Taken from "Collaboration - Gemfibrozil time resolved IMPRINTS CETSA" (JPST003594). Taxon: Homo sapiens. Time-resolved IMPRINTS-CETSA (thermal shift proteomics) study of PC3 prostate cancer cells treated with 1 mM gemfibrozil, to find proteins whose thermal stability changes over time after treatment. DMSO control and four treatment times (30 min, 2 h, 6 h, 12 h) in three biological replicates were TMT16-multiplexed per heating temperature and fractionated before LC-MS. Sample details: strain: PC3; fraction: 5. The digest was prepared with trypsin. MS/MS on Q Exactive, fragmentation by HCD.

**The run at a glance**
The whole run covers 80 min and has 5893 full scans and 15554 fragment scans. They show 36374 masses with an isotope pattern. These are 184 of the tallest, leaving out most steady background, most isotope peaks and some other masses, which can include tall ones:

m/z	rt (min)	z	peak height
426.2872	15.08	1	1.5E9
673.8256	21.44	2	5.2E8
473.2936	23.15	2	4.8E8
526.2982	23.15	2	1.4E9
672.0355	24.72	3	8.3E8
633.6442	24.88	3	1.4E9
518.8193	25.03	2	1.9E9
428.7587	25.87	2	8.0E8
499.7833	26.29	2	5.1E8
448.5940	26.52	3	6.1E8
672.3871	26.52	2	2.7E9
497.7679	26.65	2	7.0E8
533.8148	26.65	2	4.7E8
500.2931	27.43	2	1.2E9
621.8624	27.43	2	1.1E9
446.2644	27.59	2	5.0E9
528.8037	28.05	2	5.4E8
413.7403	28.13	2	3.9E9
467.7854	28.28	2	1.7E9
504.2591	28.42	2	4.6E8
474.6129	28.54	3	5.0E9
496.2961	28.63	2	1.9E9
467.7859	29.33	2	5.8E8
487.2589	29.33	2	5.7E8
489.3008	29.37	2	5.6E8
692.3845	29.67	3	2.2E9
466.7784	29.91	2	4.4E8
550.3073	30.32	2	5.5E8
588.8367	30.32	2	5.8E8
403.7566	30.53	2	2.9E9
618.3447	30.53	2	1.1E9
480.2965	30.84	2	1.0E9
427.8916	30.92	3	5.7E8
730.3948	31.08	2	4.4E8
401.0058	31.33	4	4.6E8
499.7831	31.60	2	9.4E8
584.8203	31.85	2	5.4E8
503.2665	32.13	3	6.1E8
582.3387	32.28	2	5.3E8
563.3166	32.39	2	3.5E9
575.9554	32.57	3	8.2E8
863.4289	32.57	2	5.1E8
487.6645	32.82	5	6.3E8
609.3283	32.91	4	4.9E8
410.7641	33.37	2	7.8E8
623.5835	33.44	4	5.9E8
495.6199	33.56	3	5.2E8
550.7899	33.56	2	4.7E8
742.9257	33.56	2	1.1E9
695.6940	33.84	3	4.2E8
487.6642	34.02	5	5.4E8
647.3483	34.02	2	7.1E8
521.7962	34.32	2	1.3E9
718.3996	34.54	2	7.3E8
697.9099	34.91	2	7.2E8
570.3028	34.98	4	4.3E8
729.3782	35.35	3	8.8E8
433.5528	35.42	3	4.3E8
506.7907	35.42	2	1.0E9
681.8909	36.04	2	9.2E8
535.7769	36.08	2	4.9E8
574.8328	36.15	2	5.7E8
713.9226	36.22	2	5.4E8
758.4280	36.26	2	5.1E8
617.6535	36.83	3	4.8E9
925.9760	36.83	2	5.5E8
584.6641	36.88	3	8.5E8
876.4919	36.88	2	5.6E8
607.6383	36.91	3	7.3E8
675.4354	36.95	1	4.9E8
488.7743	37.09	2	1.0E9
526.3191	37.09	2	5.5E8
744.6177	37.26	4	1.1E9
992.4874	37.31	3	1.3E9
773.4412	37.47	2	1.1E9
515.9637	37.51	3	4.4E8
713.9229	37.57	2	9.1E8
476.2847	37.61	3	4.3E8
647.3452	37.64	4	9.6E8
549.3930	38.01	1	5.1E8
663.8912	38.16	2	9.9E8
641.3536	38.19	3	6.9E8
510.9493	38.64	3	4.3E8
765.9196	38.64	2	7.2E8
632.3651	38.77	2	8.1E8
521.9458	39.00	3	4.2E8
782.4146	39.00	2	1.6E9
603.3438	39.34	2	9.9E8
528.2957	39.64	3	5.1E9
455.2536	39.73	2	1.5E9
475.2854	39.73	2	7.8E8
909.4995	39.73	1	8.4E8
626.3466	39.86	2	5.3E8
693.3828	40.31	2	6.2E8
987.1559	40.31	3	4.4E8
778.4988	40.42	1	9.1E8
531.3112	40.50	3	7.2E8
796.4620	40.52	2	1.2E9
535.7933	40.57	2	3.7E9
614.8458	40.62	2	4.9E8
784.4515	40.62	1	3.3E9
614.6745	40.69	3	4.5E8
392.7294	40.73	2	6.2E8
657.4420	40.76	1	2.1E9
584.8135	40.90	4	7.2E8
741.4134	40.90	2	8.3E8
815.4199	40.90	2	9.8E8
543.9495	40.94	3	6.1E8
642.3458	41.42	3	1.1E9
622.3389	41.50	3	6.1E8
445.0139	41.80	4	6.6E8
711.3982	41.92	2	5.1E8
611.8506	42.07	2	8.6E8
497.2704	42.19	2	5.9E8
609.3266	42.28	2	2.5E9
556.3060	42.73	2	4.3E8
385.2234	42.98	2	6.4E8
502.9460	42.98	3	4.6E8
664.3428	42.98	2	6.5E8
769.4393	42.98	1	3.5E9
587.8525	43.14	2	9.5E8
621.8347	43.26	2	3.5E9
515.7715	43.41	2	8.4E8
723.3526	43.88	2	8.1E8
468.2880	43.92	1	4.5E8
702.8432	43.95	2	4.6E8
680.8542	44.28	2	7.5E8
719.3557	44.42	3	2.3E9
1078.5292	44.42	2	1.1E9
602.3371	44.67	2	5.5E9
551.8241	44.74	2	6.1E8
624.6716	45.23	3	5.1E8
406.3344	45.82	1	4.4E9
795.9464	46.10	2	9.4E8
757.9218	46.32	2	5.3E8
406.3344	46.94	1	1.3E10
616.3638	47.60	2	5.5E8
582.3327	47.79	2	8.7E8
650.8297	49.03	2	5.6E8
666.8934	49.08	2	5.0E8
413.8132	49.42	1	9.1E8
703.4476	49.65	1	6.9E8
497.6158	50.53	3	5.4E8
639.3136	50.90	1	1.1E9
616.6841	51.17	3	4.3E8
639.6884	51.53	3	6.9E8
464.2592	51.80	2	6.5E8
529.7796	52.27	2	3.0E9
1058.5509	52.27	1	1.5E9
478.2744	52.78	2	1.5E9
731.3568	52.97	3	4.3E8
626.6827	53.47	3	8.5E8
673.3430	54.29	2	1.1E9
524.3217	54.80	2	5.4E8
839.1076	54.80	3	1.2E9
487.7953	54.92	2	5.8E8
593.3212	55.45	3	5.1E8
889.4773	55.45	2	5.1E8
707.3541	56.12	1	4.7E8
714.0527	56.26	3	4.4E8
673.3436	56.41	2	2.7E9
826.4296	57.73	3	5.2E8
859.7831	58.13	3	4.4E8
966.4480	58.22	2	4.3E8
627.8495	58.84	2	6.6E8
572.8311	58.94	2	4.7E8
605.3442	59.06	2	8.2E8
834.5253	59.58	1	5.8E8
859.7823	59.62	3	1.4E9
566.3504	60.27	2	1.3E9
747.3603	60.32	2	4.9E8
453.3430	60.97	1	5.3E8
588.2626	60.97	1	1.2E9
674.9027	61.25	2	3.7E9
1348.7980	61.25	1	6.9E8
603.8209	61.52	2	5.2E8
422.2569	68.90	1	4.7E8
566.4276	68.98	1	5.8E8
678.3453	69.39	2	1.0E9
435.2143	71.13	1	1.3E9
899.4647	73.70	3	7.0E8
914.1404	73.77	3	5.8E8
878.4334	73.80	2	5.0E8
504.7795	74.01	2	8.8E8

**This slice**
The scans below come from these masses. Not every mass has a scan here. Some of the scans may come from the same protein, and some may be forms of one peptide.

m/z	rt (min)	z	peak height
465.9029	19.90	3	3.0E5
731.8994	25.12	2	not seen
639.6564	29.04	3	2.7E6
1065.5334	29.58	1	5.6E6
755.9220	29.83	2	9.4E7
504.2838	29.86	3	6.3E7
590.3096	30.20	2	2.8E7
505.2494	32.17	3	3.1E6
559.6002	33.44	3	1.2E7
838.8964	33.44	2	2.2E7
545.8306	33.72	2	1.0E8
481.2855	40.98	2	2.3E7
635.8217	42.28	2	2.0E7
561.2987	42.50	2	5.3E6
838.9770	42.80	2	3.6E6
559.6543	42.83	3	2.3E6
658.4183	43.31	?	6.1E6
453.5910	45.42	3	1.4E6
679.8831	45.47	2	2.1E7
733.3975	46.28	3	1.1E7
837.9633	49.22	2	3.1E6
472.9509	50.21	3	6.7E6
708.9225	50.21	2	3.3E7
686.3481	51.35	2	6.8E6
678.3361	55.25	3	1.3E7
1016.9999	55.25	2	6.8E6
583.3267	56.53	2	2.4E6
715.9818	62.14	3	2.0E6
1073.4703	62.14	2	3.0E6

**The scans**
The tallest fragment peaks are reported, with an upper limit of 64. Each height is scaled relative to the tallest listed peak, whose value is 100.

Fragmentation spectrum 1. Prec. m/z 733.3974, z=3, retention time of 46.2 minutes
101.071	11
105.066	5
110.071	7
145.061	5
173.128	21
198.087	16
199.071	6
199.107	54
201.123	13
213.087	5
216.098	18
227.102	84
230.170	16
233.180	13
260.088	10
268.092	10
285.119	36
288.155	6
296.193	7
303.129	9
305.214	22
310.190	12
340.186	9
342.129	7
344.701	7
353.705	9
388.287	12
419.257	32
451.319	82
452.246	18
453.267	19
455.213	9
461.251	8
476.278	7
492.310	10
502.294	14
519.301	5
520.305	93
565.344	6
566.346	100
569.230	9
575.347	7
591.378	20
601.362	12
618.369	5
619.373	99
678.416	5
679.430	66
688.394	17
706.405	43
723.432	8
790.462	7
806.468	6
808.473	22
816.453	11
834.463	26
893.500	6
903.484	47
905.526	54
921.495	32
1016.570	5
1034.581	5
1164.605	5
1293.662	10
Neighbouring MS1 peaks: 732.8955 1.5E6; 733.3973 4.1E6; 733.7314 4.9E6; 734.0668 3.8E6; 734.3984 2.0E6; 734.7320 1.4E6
Top candidate: [TMTpro]-NTVSQSISGDPEIDK[TMTpro], probability 99%
Source protein: Eukaryotic translation initiation factor 2A (EIF2A, Q9BY44)
Fragment ions:
  101.07 Q immonium
  145.06 int SG
  173.13 int TV-CO
  198.09 int SQ-H2O
  199.11 int PE-CO
  201.12 int TV
  213.09 int DP
  216.10 int SQ
  227.10 int PE
  260.09 int SGD
  285.12 int SQS-H2O
  288.16 int TVS
  303.13 int SQS
  305.21 whole tag
  340.19 int PEI
  342.13 int DPE
  419.26 b1
  451.32 y1
  453.27 y5^2+
  455.21 int DPEI
  492.31 a2
  502.29 b2-H2O
  520.31 b2
  566.35 y2
  591.38 a3
  601.36 b3-H2O
  619.37 b3
  679.43 y3
  688.39 b4-H2O
  706.41 b4
  790.46 y4-H2O
  806.47 a5
  808.47 y4
  816.45 b5-H2O
  834.46 b5
  893.50 a6
  903.48 b6-H2O
  905.53 y5
  921.50 b6
  1016.57 b7-H2O
  1034.58 b7
  1164.61 y8
  1293.66 b10

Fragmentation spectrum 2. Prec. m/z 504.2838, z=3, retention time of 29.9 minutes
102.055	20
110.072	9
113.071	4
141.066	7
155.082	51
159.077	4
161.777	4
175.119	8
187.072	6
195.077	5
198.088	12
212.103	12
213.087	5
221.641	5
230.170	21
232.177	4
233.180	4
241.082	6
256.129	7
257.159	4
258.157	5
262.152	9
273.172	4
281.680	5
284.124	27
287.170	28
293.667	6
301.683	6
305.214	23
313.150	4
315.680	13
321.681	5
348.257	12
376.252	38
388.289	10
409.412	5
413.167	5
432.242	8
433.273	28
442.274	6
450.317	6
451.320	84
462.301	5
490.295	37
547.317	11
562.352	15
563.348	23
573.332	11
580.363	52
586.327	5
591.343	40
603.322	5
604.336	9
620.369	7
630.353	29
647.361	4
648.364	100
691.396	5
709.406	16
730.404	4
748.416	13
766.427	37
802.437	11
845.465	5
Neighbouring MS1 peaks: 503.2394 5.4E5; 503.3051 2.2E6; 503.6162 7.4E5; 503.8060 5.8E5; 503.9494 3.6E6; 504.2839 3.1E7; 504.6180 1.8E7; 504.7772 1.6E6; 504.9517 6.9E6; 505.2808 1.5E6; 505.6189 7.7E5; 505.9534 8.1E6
Top candidate: [TMTpro]-AGGTGPGEEK[TMTpro], probability 99%
Source protein: Acylamino-acid-releasing enzyme (APEH, P13798)
Fragment ions:
  102.06 E immonium
  141.07 int GT-H2O
  155.08 int GP
  159.08 int GT
  187.07 int GE
  212.10 int GPG
  256.13 int TGP
  281.68 y2-H2O^2+
  284.12 int PGE
  305.21 whole tag
  313.15 int GTGP
  348.26 a1
  376.25 b1
  413.17 int PGEE
  432.24 y5^2+
  433.27 b2
  451.32 y1
  462.30 a3
  490.30 b3
  562.35 y2-H2O
  563.35 a4
  573.33 b4-H2O
  580.36 y2
  591.34 b4
  620.37 a5
  630.35 b5-H2O
  648.36 b5
  691.40 y3-H2O
  709.41 y3
  748.42 y4-H2O
  766.43 y4
  802.44 b7
  845.47 y5-H2O

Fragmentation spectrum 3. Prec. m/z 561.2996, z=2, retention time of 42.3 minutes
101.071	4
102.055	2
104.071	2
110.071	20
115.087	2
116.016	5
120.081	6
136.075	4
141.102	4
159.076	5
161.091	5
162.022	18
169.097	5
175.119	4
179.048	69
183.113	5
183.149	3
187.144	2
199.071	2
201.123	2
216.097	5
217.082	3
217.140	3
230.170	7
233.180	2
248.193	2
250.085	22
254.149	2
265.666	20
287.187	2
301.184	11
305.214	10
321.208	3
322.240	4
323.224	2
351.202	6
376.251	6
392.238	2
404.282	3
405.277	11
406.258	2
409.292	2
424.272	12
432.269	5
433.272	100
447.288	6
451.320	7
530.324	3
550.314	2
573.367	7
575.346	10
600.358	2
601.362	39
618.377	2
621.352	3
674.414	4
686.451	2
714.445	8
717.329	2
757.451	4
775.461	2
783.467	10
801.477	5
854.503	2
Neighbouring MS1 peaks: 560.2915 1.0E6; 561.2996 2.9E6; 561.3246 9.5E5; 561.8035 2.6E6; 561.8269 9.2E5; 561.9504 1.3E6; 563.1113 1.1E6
Top candidate: [TMTpro]-QPALSAAC[Carbamidomethyl], probability 99%
Source protein: Acylamino-acid-releasing enzyme (APEH, P13798)
Fragment ions:
  101.07 Q immonium
  141.10 int PA-CO
  159.08 int SA
  169.10 int PA
  179.05 y1
  183.11 int LS-H2O
  201.12 int LS
  250.09 y2
  305.21 whole tag
  405.28 a1
  433.27 b1
  530.32 b2
  573.37 a3
  601.36 b3
  686.45 a4
  714.45 b4
  783.47 b5-H2O
  801.48 b5
  854.50 b6-H2O

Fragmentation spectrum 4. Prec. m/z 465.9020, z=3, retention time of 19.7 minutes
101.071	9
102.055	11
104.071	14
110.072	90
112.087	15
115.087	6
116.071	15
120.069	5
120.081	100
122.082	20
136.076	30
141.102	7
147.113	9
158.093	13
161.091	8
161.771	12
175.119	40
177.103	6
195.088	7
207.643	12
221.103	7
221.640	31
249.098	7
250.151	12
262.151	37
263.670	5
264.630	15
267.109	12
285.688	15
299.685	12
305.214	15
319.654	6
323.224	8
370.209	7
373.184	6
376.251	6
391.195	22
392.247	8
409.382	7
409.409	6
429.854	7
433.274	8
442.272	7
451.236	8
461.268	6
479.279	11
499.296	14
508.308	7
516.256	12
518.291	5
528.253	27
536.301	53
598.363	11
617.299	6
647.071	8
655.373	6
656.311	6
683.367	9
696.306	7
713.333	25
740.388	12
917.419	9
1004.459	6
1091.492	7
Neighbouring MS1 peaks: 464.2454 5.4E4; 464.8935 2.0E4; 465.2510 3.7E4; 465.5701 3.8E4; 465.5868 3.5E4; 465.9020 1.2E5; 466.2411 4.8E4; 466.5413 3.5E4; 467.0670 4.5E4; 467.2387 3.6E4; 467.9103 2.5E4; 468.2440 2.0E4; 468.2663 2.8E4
Top candidate: [TMTpro]-SSGFGQHESR, probability 99%
Source protein: Filaggrin-2 (FLG2, Q5D862), a common contaminant
Fragment ions:
  101.07 Q immonium
  102.06 E immonium
  110.07 H immonium
  112.09 R-NH3 immonium
  120.08 F immonium
  158.09 y1-NH3
  175.12 y1
  249.10 int HE-H2O
  262.15 y2
  264.63 y4^2+
  267.11 int HE
  305.21 whole tag
  319.65 y5-H2O^2+
  373.18 y3-H2O
  391.20 y3
  392.25 b1
  461.27 b2-H2O
  479.28 b2
  508.31 a3
  518.29 b3-H2O
  528.25 y4
  536.30 b3
  655.37 a4
  656.31 y5
  683.37 b4
  696.31 y6-NH3
  713.33 y6
  740.39 b5
  917.42 y8
  1004.46 y9

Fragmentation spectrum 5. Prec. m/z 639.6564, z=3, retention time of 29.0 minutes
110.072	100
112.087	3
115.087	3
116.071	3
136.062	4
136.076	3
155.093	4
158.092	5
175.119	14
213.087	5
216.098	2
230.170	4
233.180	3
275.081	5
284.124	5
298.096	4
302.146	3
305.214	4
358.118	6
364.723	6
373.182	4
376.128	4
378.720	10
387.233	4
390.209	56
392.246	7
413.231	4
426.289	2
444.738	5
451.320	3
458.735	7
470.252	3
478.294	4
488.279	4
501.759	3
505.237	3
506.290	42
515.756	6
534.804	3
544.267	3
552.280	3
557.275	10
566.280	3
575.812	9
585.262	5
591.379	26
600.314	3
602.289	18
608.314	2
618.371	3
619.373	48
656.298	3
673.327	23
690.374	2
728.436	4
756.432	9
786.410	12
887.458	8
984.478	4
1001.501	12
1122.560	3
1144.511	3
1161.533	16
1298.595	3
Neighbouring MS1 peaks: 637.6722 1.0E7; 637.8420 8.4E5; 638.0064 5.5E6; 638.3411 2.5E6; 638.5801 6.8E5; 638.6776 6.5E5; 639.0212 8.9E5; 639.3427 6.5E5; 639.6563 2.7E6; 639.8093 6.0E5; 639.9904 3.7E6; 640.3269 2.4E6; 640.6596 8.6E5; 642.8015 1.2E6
Top candidate: [TMTpro]-SNIHC[Carbamidomethyl]NTIAPN[Deamidated]AGSR, probability 99%
Source protein: Peroxisomal multifunctional enzyme type 2 (HSD17B4, P51659)
Fragment ions:
  110.07 H immonium
  112.09 R-NH3 immonium
  158.09 y1-NH3
  175.12 y1
  213.09 int PN[Deamidated]
  216.10 int NT
  275.08 int C[Carbamidomethyl]N
  284.12 int APN[Deamidated]
  298.10 int HC[Carbamidomethyl]
  302.15 y3-NH3
  305.21 whole tag
  358.12 int C[Carbamidomethyl]NT-H2O
  373.18 y4-NH3
  376.13 int C[Carbamidomethyl]NT
  378.72 b4^2+
  390.21 y4
  392.25 b1
  458.74 b5^2+
  478.29 a2
  488.28 b2-H2O
  505.24 y5
  506.29 b2
  515.76 b6^2+
  557.28 b7-H2O^2+
  566.28 b7^2+
  585.26 y6-NH3
  591.38 a3
  602.29 y6
  619.37 b3
  656.30 y7-NH3
  673.33 y7
  728.44 a4
  756.43 b4
  786.41 y8
  887.46 y9
  984.48 y10-NH3
  1001.50 y10
  1144.51 y11-NH3
  1161.53 y11
  1298.60 y12

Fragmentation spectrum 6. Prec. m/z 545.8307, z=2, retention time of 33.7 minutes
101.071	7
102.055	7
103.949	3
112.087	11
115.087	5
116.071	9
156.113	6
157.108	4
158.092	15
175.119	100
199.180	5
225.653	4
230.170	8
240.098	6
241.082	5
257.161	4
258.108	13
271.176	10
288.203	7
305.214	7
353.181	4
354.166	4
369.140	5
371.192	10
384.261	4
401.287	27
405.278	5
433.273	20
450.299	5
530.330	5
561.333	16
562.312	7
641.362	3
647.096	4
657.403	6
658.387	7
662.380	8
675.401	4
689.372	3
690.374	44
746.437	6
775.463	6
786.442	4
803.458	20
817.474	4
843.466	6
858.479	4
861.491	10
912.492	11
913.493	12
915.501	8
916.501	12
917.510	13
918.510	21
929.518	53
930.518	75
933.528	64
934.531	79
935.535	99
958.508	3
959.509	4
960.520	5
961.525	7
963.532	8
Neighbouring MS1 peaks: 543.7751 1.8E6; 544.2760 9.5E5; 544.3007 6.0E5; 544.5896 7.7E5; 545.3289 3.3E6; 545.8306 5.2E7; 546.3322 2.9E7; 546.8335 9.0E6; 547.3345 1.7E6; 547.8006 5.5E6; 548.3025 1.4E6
Top candidate: [TMTpro]-GAQELLR, probability 90%; else [TMTpro]-GAQELIR, probability 5%
The I/L forms fit the peaks equally well.
Source protein: Gelsolin (GSN, P06396) (or a close relative)
Fragment ions, assuming the first:
  101.07 Q immonium
  102.06 E immonium
  112.09 R-NH3 immonium
  157.11 y1-H2O
  158.09 y1-NH3
  175.12 y1
  271.18 y2-NH3
  288.20 y2
  305.21 whole tag
  353.18 int QEL-H2O
  371.19 int QEL
  384.26 y3-NH3
  401.29 y3
  405.28 a2
  433.27 b2
  530.33 y4
  561.33 b3
  641.36 y5-NH3
  658.39 y5
  662.38 a4
  690.37 b4
  775.46 a5
  803.46 b5

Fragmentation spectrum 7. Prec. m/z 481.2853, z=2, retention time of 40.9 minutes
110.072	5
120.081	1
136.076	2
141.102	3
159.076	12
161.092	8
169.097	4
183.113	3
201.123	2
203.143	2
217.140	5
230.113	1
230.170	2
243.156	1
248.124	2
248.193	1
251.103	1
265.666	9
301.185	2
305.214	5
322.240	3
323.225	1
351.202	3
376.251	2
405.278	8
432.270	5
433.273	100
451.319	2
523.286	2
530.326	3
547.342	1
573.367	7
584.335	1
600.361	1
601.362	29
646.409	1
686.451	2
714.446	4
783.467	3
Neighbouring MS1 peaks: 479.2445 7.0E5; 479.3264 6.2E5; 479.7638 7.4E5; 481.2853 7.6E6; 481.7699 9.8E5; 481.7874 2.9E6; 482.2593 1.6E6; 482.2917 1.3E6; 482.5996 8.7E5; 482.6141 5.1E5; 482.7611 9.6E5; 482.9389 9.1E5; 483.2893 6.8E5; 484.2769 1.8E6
Relative to scan 3, this peptide measures about 160.03 Da lighter. Recurring here: that scan's b1, b2, b3 and b4.
Top candidate: [TMTpro]-QPALSAA, probability 95%
Source protein: Acylamino-acid-releasing enzyme (APEH, P13798) (or a close relative)
Fragment ions:
  141.10 int PA-CO
  159.08 int SA
  161.09 y2
  169.10 int PA
  183.11 int LS-H2O
  201.12 int LS
  230.11 y3-H2O
  248.12 y3
  305.21 whole tag
  405.28 a1
  433.27 b1
  530.33 b2
  573.37 a3
  584.34 b3-NH3
  601.36 b3
  686.45 a4
  714.45 b4
  783.47 b5-H2O

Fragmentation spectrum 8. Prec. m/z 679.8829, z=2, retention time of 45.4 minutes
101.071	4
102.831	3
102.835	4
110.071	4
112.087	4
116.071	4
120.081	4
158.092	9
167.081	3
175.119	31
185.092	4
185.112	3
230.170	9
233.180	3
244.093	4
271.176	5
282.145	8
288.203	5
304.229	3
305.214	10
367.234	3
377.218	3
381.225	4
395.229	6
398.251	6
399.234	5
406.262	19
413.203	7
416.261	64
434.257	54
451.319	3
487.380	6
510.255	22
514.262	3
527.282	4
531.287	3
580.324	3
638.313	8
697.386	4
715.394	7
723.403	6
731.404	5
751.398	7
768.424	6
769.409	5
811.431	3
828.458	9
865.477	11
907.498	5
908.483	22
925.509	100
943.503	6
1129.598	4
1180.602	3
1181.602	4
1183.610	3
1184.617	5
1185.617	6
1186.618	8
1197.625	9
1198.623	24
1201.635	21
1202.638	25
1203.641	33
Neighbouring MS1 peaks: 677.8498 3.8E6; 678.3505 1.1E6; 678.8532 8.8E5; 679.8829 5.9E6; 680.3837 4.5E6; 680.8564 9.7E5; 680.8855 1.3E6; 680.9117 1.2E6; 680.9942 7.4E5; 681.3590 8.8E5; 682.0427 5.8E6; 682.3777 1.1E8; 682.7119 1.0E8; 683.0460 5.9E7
Top candidate: [TMTpro]-EPPSLDQLR, probability 99%
Source protein: Leukocyte receptor cluster member 1 (LENG1, Q96BZ8)
Fragment ions:
  101.07 Q immonium
  112.09 R-NH3 immonium
  158.09 y1-NH3
  167.08 int PS-H2O
  175.12 y1
  185.09 int PS
  244.09 int DQ
  271.18 y2-NH3
  282.15 int PPS
  288.20 y2
  305.21 whole tag
  395.23 int PPSL
  398.25 y3-H2O
  399.23 y3-NH3
  406.26 a1
  413.20 int PSLD
  416.26 y3
  434.26 b1
  510.26 int PPSLD
  514.26 y4-NH3
  531.29 y4
  638.31 int PPSLDQ
  697.39 b4-H2O
  715.39 b4
  731.40 y6
  811.43 y7-NH3
  828.46 y7
  907.50 y8-H2O
  908.48 y8-NH3
  925.51 y8
  943.50 b6

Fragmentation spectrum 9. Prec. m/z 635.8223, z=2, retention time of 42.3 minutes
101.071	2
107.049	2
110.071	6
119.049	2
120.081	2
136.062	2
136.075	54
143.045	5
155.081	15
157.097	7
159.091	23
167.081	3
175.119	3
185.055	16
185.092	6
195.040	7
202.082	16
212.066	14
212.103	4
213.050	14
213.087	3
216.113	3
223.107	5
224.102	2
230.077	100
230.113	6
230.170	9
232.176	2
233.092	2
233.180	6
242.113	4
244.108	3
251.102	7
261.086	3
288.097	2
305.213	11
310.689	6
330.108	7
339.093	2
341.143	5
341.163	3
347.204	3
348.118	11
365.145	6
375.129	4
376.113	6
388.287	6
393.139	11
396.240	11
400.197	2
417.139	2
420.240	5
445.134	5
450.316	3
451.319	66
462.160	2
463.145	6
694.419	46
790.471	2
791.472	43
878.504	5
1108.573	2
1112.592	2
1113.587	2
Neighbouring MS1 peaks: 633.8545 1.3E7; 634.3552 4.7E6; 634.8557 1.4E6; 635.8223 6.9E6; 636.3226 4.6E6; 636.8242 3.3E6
Top candidate: DNYSPGWK[TMTpro], probability 98%
Source protein: Bifunctional glutamate/proline--tRNA ligase (EPRS1, P07814)
Fragment ions:
  136.08 Y immonium
  155.08 int PG
  157.10 int SP-CO
  159.09 W immonium
  167.08 int SP-H2O
  185.09 int SP
  202.08 a2
  212.07 b2-H2O
  213.05 b2-NH3
  216.11 int GW-CO
  223.11 int YS-CO
  224.10 int SPG-H2O
  230.08 b2
  233.09 int YS-H2O
  242.11 int SPG
  244.11 int GW
  251.10 int YS
  305.21 whole tag
  365.15 a3
  375.13 b3-H2O
  376.11 b3-NH3
  393.14 b3
  396.24 y4^2+
  451.32 y1
  462.16 b4-H2O
  463.15 b4-NH3
  694.42 y3
  791.47 y4
  878.50 y5

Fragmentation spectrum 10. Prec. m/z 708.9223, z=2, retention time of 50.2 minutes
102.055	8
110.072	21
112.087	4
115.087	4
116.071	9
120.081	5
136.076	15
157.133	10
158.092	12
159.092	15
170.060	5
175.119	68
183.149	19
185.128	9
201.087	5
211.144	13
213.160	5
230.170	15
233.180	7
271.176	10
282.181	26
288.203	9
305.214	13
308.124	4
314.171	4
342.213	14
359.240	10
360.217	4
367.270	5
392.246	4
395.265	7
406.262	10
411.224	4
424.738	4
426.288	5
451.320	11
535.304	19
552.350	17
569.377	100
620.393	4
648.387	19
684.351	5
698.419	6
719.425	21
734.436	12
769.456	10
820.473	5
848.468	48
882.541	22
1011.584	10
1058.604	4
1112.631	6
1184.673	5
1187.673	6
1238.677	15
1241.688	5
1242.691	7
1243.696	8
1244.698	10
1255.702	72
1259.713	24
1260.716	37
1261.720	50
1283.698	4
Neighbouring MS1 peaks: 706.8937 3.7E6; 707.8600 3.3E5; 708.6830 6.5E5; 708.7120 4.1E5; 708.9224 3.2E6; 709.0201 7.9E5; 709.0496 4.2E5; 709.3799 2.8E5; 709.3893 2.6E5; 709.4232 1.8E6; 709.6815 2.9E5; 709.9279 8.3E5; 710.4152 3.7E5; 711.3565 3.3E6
Top candidate: [TMTpro]-TELAEPIAIR, probability 99%
Source protein: Bifunctional glutamate/proline--tRNA ligase (EPRS1, P07814)
Fragment ions:
  102.06 E immonium
  112.09 R-NH3 immonium
  157.13 int LA-CO
  158.09 y1-NH3
  175.12 y1
  183.15 int PI-CO
  185.13 int LA
  201.09 int AE
  211.14 int PI
  271.18 y2-NH3
  282.18 int PIA
  288.20 y2
  305.21 whole tag
  314.17 int ELA
  342.21 y3-NH3
  359.24 y3
  395.27 int PIAI
  406.26 b1
  411.22 int LAEP
  535.30 b2
  552.35 y5-NH3
  569.38 y5
  620.39 a3
  648.39 b3
  698.42 y6
  719.43 b4
  769.46 y7
  820.47 a5
  848.47 b5
  882.54 y8
  1011.58 y9
  1058.60 b7

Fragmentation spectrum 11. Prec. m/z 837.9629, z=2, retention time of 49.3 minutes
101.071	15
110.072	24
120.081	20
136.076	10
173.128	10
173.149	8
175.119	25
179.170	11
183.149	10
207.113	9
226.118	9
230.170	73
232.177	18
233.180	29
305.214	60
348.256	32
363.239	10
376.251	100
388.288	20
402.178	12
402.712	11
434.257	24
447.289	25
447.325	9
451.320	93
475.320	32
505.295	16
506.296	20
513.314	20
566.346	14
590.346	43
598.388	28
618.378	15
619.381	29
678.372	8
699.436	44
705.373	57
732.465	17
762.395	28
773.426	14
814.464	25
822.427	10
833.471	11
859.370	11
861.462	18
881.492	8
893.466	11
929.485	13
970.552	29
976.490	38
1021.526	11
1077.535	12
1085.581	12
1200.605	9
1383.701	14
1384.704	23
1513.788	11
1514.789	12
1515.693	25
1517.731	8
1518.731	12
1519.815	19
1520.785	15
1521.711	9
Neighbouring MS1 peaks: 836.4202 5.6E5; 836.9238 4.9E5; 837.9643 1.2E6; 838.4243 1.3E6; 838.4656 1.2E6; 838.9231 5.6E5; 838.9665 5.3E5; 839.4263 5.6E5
Top candidate: [TMTpro]-AVDDGVN[Deamidated]TFK[TMTpro], probability 99%
Source protein: T-complex protein 1 subunit theta (CCT8, P50990)
Fragment ions:
  120.08 F immonium
  305.21 whole tag
  348.26 a1
  376.25 b1
  447.33 a2
  451.32 y1
  475.32 b2
  590.35 b3
  598.39 y2
  699.44 y3
  705.37 b4
  762.40 b5
  814.46 y4
  833.47 a6
  861.46 b6
  970.55 y6
  976.49 b7
  1077.54 b8
  1085.58 y7
  1200.61 y8

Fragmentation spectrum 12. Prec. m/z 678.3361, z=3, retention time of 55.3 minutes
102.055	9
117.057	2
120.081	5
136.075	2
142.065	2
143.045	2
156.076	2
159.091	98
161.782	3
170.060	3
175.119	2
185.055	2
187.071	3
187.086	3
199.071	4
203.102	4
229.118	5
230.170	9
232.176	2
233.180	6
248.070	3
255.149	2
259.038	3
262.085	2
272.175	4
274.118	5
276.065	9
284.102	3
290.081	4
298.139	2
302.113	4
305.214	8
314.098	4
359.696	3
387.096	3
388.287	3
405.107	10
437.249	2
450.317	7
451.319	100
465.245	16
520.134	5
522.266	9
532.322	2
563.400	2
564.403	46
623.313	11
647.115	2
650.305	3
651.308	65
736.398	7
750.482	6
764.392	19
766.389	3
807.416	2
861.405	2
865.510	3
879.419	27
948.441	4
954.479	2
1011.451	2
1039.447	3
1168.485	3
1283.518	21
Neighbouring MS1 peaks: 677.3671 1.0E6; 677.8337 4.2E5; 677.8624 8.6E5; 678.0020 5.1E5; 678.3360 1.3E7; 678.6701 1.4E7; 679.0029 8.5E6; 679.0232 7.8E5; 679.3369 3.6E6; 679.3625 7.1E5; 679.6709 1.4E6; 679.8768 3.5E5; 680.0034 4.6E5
Top candidate: [TMTpro]-C[Carbamidomethyl]GEIDC[Carbamidomethyl]EDWIK[TMTpro], probability 99%
Source protein: Bifunctional glutamate/proline--tRNA ligase (EPRS1, P07814)
Fragment ions:
  102.06 E immonium
  159.09 W immonium
  187.07 int GE
  229.12 int ID
  248.07 int DC[Carbamidomethyl]-CO
  262.09 int C[Carbamidomethyl]E-CO
  274.12 int DW-CO
  276.07 int DC[Carbamidomethyl]
  290.08 int C[Carbamidomethyl]E
  302.11 int DW
  305.21 whole tag
  387.10 int DC[Carbamidomethyl]E-H2O
  405.11 int DC[Carbamidomethyl]E
  437.25 a1
  451.32 y1
  465.25 b1
  520.13 int DC[Carbamidomethyl]ED
  522.27 b2
  564.40 y2
  623.31 a3
  651.31 b3
  736.40 a4
  750.48 y3
  764.39 b4
  861.41 b5-H2O
  865.51 y4
  879.42 b5
  1011.45 a6
  1039.45 b6
  1168.49 b7
  1283.52 b8

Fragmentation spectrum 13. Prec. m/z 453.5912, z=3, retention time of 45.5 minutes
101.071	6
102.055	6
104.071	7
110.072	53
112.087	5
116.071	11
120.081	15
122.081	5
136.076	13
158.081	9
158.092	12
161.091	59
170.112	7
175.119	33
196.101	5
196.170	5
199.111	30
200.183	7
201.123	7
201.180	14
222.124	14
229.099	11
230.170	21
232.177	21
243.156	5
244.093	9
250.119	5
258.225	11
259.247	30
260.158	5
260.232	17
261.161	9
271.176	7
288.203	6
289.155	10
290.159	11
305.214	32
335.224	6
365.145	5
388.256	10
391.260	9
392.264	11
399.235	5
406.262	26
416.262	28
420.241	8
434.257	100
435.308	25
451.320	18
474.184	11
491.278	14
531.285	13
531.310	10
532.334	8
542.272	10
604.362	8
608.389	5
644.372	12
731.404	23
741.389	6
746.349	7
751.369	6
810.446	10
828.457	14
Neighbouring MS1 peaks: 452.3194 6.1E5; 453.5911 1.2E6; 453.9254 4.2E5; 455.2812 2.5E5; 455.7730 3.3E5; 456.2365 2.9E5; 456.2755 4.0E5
Same neutral mass as scan 8, in a different charge state and at about the same time. The peaks in common include that scan's b1, y1, y2, y3, y4, y6 and y7.
Top candidate: [TMTpro]-EPPSLDQLR, probability 99%
Source protein: Leukocyte receptor cluster member 1 (LENG1, Q96BZ8)
Fragment ions:
  101.07 Q immonium
  102.06 E immonium
  112.09 R-NH3 immonium
  158.09 y1-NH3
  175.12 y1
  271.18 y2-NH3
  288.20 y2
  305.21 whole tag
  399.24 y3-NH3
  406.26 a1
  416.26 y3
  434.26 b1
  531.29 y4
  531.31 b2
  644.37 y5
  731.40 y6
  810.45 y7-H2O
  828.46 y7

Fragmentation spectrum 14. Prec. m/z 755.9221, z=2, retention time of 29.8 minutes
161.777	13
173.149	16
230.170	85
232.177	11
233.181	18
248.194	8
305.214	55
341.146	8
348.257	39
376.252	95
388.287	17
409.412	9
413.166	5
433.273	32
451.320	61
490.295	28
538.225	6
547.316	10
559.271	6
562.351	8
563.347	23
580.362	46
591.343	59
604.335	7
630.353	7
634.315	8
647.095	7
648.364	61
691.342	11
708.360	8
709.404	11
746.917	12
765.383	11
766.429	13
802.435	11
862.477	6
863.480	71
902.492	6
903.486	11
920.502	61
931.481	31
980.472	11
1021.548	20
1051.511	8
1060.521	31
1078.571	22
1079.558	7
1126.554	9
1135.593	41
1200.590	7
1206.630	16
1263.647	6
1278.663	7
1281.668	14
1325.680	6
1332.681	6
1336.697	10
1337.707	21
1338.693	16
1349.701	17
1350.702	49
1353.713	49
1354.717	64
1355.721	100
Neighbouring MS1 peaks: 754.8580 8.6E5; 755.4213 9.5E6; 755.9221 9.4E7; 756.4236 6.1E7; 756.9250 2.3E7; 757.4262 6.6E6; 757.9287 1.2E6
The same neutral mass as scan 2, at another charge and at about the same time. Recurring here: scan 2's b3, b4, b5, b7, y1, y2, y3 and y4.
Top candidate: [TMTpro]-AGGTGPGEEK[TMTpro], probability 99%
Source protein: Acylamino-acid-releasing enzyme (APEH, P13798)
Fragment ions:
  305.21 whole tag
  341.15 int GPGE
  348.26 a1
  376.25 b1
  413.17 int PGEE
  433.27 b2
  451.32 y1
  490.30 b3
  562.35 y2-H2O
  563.35 a4
  580.36 y2
  591.34 b4
  630.35 b5-H2O
  648.36 b5
  709.40 y3
  746.92 p-H2O^2+
  766.43 y4
  802.44 b7
  863.48 y5
  902.49 y6-H2O
  903.49 a8
  920.50 y6
  931.48 b8
  1021.55 y7
  1060.52 b9
  1078.57 y8
  1135.59 y9

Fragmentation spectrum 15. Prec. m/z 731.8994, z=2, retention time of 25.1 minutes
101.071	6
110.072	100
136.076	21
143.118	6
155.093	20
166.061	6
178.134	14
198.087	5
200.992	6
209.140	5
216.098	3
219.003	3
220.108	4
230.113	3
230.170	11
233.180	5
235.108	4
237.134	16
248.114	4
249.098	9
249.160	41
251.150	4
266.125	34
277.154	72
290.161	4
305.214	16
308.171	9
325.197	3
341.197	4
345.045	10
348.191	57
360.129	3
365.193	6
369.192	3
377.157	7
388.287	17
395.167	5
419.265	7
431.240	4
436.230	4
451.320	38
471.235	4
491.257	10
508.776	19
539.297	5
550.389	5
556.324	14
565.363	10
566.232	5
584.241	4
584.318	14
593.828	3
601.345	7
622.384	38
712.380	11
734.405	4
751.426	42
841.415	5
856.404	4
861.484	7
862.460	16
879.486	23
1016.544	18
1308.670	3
Top candidate: LYAVHQEGNK[TMTpro], probability 99%
Source protein: T-complex protein 1 subunit theta (CCT8, P50990)
Fragment ions:
  101.07 Q immonium
  110.07 H immonium
  136.08 Y immonium
  209.14 int VH-CO
  235.11 int YA
  237.13 int VH
  249.16 a2
  266.13 int HQ
  277.15 b2
  305.21 whole tag
  308.17 int AVH
  348.19 b3
  365.19 int VHQ
  377.16 int HQE-H2O
  395.17 int HQE
  431.24 y5-H2O^2+
  436.23 int AVHQ
  451.32 y1
  471.24 int YAVH
  508.78 y6^2+
  556.32 a5
  565.36 y2
  584.32 b5
  593.83 y8^2+
  622.38 y3
  712.38 b6
  734.41 y4-NH3
  751.43 y4
  841.42 b7
  862.46 y5-NH3
  879.49 y5
  1016.54 y6

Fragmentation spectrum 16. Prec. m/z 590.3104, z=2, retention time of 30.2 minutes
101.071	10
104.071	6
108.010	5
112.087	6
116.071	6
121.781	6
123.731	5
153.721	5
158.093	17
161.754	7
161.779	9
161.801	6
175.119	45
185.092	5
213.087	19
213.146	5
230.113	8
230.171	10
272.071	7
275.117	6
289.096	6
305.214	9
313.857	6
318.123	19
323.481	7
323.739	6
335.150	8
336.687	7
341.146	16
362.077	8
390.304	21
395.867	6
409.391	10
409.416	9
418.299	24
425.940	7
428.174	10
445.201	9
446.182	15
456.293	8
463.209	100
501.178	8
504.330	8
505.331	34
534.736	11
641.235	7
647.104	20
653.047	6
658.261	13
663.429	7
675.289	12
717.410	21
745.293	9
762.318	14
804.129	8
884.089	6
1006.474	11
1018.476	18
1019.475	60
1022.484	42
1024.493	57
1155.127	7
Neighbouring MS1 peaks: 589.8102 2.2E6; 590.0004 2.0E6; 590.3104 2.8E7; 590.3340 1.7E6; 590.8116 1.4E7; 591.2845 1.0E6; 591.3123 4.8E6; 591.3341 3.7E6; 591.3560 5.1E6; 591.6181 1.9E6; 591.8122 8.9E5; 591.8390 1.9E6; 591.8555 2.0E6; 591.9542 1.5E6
Top candidate: [TMTpro]-LSPDQC[Carbamidomethyl]R, probability 95%
Source protein: Acylamino-acid-releasing enzyme (APEH, P13798)
Fragment ions:
  101.07 Q immonium
  112.09 R-NH3 immonium
  158.09 y1-NH3
  175.12 y1
  305.21 whole tag
  318.12 y2-NH3
  335.15 y2
  341.15 int PDQ
  390.30 a1
  418.30 b1
  445.20 y3-H2O
  446.18 y3-NH3
  463.21 y3
  501.18 int PDQC[Carbamidomethyl]
  505.33 b2
  658.26 y5-NH3
  675.29 y5
  717.41 b4
  745.29 y6-NH3
  762.32 y6

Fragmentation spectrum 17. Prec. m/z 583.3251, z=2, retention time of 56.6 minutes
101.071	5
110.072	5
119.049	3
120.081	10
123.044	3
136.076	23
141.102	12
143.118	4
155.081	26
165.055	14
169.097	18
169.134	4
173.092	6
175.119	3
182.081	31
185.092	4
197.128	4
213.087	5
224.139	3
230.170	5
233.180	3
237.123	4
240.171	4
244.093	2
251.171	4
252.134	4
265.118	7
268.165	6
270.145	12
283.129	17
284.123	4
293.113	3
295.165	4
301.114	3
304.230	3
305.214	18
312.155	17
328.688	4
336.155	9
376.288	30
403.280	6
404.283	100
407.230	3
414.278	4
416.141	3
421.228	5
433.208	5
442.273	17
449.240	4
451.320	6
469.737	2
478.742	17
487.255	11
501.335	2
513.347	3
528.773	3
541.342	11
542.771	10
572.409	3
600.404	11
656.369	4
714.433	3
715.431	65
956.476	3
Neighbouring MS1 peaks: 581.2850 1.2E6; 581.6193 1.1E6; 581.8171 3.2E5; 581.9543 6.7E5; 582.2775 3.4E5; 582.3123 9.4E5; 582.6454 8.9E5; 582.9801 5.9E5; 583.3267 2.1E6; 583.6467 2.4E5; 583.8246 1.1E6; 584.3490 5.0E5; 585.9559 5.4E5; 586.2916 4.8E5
Top candidate: [TMTpro]-VPVDPATY, probability 99%
Source protein: Gelsolin (GSN, P06396)
Fragment ions:
  136.08 Y immonium
  141.10 int PA-CO
  155.08 int AT-H2O
  169.10 int PA
  169.13 int PV-CO
  173.09 int AT
  182.08 y1
  185.09 int DP-CO
  197.13 int PV
  213.09 int DP
  252.13 int PAT-H2O
  265.12 y2-H2O
  270.15 int PAT
  283.13 y2
  284.12 int DPA
  305.21 whole tag
  312.16 int PVD
  336.16 y3-H2O
  376.29 a1
  404.28 b1
  433.21 y4-H2O
  501.34 b2
  572.41 a3
  600.40 b3
  715.43 b4

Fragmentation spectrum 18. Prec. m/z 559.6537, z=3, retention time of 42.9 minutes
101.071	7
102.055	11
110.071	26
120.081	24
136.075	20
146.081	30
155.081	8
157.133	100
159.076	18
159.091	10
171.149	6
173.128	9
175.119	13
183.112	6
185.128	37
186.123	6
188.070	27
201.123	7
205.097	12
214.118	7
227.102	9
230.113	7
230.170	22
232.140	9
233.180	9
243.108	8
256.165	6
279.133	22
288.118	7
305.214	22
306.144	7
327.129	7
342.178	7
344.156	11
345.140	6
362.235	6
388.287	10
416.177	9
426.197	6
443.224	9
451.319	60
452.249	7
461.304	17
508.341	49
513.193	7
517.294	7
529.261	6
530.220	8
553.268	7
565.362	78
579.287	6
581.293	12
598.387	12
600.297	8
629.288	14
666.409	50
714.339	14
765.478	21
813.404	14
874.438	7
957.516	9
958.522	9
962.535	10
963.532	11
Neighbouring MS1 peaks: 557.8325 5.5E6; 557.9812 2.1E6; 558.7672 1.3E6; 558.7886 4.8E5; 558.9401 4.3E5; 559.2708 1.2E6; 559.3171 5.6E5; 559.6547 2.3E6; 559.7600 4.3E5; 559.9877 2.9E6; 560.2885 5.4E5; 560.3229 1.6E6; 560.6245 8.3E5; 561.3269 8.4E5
Top candidate: AIADTGANVVVTGGK[TMTpro], probability 99%
Source protein: T-complex protein 1 subunit theta (CCT8, P50990)
Fragment ions:
  157.13 a2
  159.08 int TG
  173.13 int VT-CO
  183.11 int VT-H2O
  185.13 b2
  186.12 int NV-CO
  201.12 int VT
  214.12 int NV
  230.11 int TGA
  243.11 int GAN
  256.17 b3
  288.12 int ADT
  305.21 whole tag
  342.18 int GANV
  344.16 int TGAN
  345.14 int ADTG
  451.32 y1
  508.34 y2
  529.26 b6
  565.36 y3
  600.30 b7
  666.41 y4
  714.34 b8
  765.48 y5
  813.40 b9

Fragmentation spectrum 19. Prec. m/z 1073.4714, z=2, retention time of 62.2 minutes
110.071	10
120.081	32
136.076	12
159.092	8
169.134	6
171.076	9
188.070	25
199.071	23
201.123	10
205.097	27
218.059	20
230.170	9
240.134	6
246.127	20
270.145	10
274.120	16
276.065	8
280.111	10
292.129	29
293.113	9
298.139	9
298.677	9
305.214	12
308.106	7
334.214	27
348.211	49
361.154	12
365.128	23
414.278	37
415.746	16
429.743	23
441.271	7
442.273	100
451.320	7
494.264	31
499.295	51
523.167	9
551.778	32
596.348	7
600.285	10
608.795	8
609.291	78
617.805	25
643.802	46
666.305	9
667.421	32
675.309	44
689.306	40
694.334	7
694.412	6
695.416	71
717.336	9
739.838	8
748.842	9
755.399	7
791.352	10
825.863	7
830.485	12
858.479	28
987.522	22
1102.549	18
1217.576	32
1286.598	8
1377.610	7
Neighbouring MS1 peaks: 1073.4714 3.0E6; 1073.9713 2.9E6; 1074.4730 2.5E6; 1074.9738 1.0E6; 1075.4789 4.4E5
Top candidate: [TMTpro]-HGPVYEDDC[Carbamidomethyl]FGC[Carbamidomethyl]LSW, probability 99%
Source protein: Acylamino-acid-releasing enzyme (APEH, P13798)
Fragment ions:
  110.07 H immonium
  120.08 F immonium
  136.08 Y immonium
  159.09 W immonium
  201.12 int LS
  205.10 y1
  218.06 int GC[Carbamidomethyl]
  274.12 y2-H2O
  276.07 int DC[Carbamidomethyl]
  280.11 int C[Carbamidomethyl]F-CO
  292.13 y2
  293.11 int YE
  305.21 whole tag
  308.11 int C[Carbamidomethyl]F
  361.15 int C[Carbamidomethyl]LS
  365.13 int C[Carbamidomethyl]FG
  414.28 a1
  442.27 b1
  499.30 b2
  523.17 int YEDD
  551.78 b7^2+
  596.35 b3
  600.29 b8-H2O^2+
  609.29 b8^2+
  667.42 a4
  689.31 b9^2+
  695.42 b4
  791.35 b11^2+
  830.49 a5
  858.48 b5
  987.52 b6
  1102.55 b7
  1217.58 b8
  1377.61 b9

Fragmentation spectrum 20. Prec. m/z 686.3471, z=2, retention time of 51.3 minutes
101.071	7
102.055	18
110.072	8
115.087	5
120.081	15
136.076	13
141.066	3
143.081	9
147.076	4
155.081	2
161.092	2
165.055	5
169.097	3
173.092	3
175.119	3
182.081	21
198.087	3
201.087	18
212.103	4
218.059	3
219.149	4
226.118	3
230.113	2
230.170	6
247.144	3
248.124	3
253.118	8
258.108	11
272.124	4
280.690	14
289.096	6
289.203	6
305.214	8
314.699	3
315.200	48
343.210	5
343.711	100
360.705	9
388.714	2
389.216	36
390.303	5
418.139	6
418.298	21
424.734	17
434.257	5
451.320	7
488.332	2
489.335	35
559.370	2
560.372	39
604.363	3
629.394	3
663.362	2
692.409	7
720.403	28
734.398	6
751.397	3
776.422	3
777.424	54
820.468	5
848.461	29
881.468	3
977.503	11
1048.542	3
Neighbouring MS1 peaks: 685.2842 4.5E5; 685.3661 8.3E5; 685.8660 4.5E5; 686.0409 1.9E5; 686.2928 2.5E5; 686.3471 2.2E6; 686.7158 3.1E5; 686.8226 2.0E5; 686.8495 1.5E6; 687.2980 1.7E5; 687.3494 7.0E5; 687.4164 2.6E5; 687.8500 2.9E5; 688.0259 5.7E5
Top candidate: [TMTpro]-LAAC[Carbamidomethyl]GAEAAAY, probability 99%
Source protein: NADH dehydrogenase [ubiquinone] 1 alpha subcomplex assembly factor 8 (NDUFAF8, A1L188)
Fragment ions:
  102.06 E immonium
  136.08 Y immonium
  182.08 y1
  253.12 y2
  258.11 int GAE
  272.12 int AEA
  289.10 int AC[Carbamidomethyl]G
  305.21 whole tag
  390.30 a1
  418.14 int C[Carbamidomethyl]GAE
  418.30 b1
  489.34 b2
  560.37 b3
  692.41 a4
  720.40 b4
  777.42 b5
  820.47 a6
  848.46 b6
  977.50 b7
  1048.54 b8

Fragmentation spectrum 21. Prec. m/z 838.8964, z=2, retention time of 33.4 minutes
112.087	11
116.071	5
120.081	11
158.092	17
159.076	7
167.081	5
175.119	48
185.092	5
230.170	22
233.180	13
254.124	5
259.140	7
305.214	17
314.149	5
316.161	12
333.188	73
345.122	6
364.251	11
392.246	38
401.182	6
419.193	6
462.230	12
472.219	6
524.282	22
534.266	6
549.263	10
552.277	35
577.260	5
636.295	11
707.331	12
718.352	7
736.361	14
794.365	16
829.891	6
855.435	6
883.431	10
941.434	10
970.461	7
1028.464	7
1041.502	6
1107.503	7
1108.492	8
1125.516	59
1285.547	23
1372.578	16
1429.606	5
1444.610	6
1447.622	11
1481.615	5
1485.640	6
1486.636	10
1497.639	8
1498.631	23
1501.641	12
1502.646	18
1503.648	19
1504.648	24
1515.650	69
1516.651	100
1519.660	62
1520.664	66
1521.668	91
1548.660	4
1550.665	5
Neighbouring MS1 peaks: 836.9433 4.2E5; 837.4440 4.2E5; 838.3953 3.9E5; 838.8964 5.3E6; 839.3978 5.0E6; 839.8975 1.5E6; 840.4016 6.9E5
Top candidate: [TMTpro]-SC[Carbamidomethyl]PSFSASSEGTR, probability 99%
Source protein: Deoxycytidine kinase (DCK, P27707)
Fragment ions:
  112.09 R-NH3 immonium
  120.08 F immonium
  158.09 y1-NH3
  159.08 int SA
  167.08 int PS-H2O
  175.12 y1
  185.09 int PS
  259.14 y2-NH3
  305.21 whole tag
  316.16 y3-NH3
  333.19 y3
  345.12 int C[Carbamidomethyl]PS
  364.25 a1
  392.25 b1
  419.19 int PSFS
  462.23 y4
  524.28 a2
  534.27 b2-H2O
  549.26 y5
  552.28 b2
  577.26 int PSFSAS
  636.30 y6
  707.33 y7
  718.35 b4-H2O
  736.36 b4
  794.37 y8
  829.89 p-H2O^2+
  855.44 a5
  883.43 b5
  941.43 y9
  970.46 b6
  1028.46 y10
  1041.50 b7
  1107.50 y11-H2O
  1108.49 y11-NH3
  1125.52 y11
  1285.55 y12

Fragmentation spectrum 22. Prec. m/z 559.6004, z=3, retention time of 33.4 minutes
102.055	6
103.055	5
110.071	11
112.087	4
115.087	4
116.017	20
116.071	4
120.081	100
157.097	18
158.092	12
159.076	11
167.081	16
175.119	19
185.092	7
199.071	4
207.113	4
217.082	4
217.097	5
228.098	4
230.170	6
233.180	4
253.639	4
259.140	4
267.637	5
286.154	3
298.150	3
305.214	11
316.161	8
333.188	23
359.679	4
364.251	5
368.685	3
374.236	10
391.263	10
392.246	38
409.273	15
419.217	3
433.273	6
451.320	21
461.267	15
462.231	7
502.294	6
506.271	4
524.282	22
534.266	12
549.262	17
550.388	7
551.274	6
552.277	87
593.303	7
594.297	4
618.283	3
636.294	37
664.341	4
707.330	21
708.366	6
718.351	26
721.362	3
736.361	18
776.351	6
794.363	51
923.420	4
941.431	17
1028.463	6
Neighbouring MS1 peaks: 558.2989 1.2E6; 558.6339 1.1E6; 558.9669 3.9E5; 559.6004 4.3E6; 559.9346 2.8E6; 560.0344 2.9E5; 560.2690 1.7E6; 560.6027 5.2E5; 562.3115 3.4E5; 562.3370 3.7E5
The same neutral mass as scan 21, in a different charge state and at about the same time. Shared peaks include scan 21's y3, y4, y5, y6, y7, y8, y9 and y10.
Top candidate: [TMTpro]-SC[Carbamidomethyl]PSFSASSEGTR, probability 99%
Source protein: Deoxycytidine kinase (DCK, P27707)
Fragment ions:
  102.06 E immonium
  112.09 R-NH3 immonium
  120.08 F immonium
  157.10 int PS-CO
  158.09 y1-NH3
  159.08 int SA
  167.08 int PS-H2O
  175.12 y1
  185.09 int PS
  199.07 int SE-H2O
  217.08 int SE
  259.14 y2-NH3
  305.21 whole tag
  316.16 y3-NH3
  333.19 y3
  364.25 a1
  392.25 b1
  462.23 y4
  524.28 a2
  534.27 b2-H2O
  549.26 y5
  552.28 b2
  618.28 y6-H2O
  636.29 y6
  707.33 y7
  708.37 a4
  718.35 b4-H2O
  736.36 b4
  776.35 y8-H2O
  794.36 y8
  923.42 y9-H2O
  941.43 y9
  1028.46 y10

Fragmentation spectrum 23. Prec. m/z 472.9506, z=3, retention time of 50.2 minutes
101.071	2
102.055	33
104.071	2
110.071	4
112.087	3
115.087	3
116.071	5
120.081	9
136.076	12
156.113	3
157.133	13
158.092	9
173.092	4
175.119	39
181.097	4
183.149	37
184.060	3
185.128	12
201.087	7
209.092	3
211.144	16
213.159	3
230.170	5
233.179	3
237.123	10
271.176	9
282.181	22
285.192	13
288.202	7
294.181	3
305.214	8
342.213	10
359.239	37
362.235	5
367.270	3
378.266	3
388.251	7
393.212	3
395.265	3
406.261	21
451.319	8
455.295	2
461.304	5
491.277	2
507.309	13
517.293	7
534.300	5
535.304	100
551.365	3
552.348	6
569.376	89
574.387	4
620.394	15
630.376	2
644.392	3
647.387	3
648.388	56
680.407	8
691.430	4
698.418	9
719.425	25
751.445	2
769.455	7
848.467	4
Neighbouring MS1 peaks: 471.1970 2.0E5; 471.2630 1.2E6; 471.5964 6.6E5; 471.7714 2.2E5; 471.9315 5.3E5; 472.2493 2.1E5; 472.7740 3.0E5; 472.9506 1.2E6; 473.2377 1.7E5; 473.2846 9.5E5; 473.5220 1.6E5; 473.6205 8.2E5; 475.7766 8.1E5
Same neutral mass as scan 10, at another charge and at about the same time. The peaks in common include that scan's b4, b5, y1, y2, y3, y5, y6 and y7.
Top candidate: [TMTpro]-TELAEPIAIR, probability 99%
Source protein: Bifunctional glutamate/proline--tRNA ligase (EPRS1, P07814)
Fragment ions:
  102.06 E immonium
  112.09 R-NH3 immonium
  157.13 int LA-CO
  158.09 y1-NH3
  173.09 int AE-CO
  175.12 y1
  183.15 int PI-CO
  185.13 int LA
  201.09 int AE
  211.14 int PI
  271.18 y2-NH3
  282.18 int PIA
  285.19 y5^2+
  288.20 y2
  305.21 whole tag
  342.21 y3-NH3
  359.24 y3
  378.27 a1
  395.27 int PIAI
  406.26 b1
  455.30 y4-NH3
  507.31 a2
  517.29 b2-H2O
  535.30 b2
  552.35 y5-NH3
  569.38 y5
  620.39 a3
  630.38 b3-H2O
  648.39 b3
  680.41 y6-H2O
  691.43 a4
  698.42 y6
  719.43 b4
  751.45 y7-H2O
  769.46 y7
  848.47 b5

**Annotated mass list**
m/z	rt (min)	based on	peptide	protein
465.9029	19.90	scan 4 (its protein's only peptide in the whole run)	[TMTpro]-SSGFGQHESR	FLG2, a contaminant (rests on one peptide)
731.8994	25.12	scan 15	LYAVHQEGNK[TMTpro]	CCT8
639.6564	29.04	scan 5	[TMTpro]-SNIHC[Carbamidomethyl]NTIAPN[Deamidated]AGSR	HSD17B4
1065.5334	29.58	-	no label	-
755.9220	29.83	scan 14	[TMTpro]-AGGTGPGEEK[TMTpro]	APEH
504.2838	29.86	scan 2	[TMTpro]-AGGTGPGEEK[TMTpro]	APEH
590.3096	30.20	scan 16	[TMTpro]-LSPDQC[Carbamidomethyl]R	APEH
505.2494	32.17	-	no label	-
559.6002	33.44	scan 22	[TMTpro]-SC[Carbamidomethyl]PSFSASSEGTR	DCK
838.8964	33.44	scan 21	[TMTpro]-SC[Carbamidomethyl]PSFSASSEGTR	DCK
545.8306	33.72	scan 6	[TMTpro]-GAQELLR	GSN (or a close relative)
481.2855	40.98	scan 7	[TMTpro]-QPALSAA	APEH (or a close relative)
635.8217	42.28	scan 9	DNYSPGWK[TMTpro]	EPRS1
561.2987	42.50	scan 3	[TMTpro]-QPALSAAC[Carbamidomethyl]	APEH
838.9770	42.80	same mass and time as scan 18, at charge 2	AIADTGANVVVTGGK[TMTpro]	CCT8
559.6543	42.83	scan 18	AIADTGANVVVTGGK[TMTpro]	CCT8
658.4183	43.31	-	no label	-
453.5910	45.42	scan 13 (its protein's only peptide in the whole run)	[TMTpro]-EPPSLDQLR	LENG1 (rests on one peptide)
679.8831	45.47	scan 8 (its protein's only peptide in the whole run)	[TMTpro]-EPPSLDQLR	LENG1 (rests on one peptide)
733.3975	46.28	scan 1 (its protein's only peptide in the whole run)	[TMTpro]-NTVSQSISGDPEIDK[TMTpro]	EIF2A (rests on one peptide)
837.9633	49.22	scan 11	[TMTpro]-AVDDGVN[Deamidated]TFK[TMTpro]	CCT8
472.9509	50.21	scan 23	[TMTpro]-TELAEPIAIR	EPRS1
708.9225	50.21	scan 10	[TMTpro]-TELAEPIAIR	EPRS1
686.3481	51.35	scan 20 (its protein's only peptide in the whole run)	[TMTpro]-LAAC[Carbamidomethyl]GAEAAAY	NDUFAF8 (rests on one peptide)
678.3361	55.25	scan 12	[TMTpro]-C[Carbamidomethyl]GEIDC[Carbamidomethyl]EDWIK[TMTpro]	EPRS1
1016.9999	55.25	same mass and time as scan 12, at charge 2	[TMTpro]-C[Carbamidomethyl]GEIDC[Carbamidomethyl]EDWIK[TMTpro]	EPRS1
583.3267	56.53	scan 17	[TMTpro]-VPVDPATY	GSN
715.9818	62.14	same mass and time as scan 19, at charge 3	[TMTpro]-HGPVYEDDC[Carbamidomethyl]FGC[Carbamidomethyl]LSW	APEH
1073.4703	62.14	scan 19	[TMTpro]-HGPVYEDDC[Carbamidomethyl]FGC[Carbamidomethyl]LSW	APEH

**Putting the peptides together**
- Scans 2, 3, 7, 14, 16 and 19: 5 peptides of Acylamino-acid-releasing enzyme (APEH, P13798). These scans cover residues 23-30, 109-118, 141-155 and 307-313 of its 732 residues. 1 of the peptides could also come from a close relative.
- Scans 6 and 17: 2 peptides of Gelsolin (GSN, P06396). These scans cover residues 458-465 and 617-623 of its 782 residues. 1 of the peptides could also come from a close relative.
- Scans 9, 10, 12 and 23: 3 peptides of Bifunctional glutamate/proline--tRNA ligase (EPRS1, P07814). These scans cover residues 1110-1119, 1347-1354 and 1448-1458 of its 1512 residues.
- Scans 11, 15 and 18: 3 peptides of T-complex protein 1 subunit theta (CCT8, P50990). These scans cover residues 282-296, 391-400 and 467-476 of its 548 residues.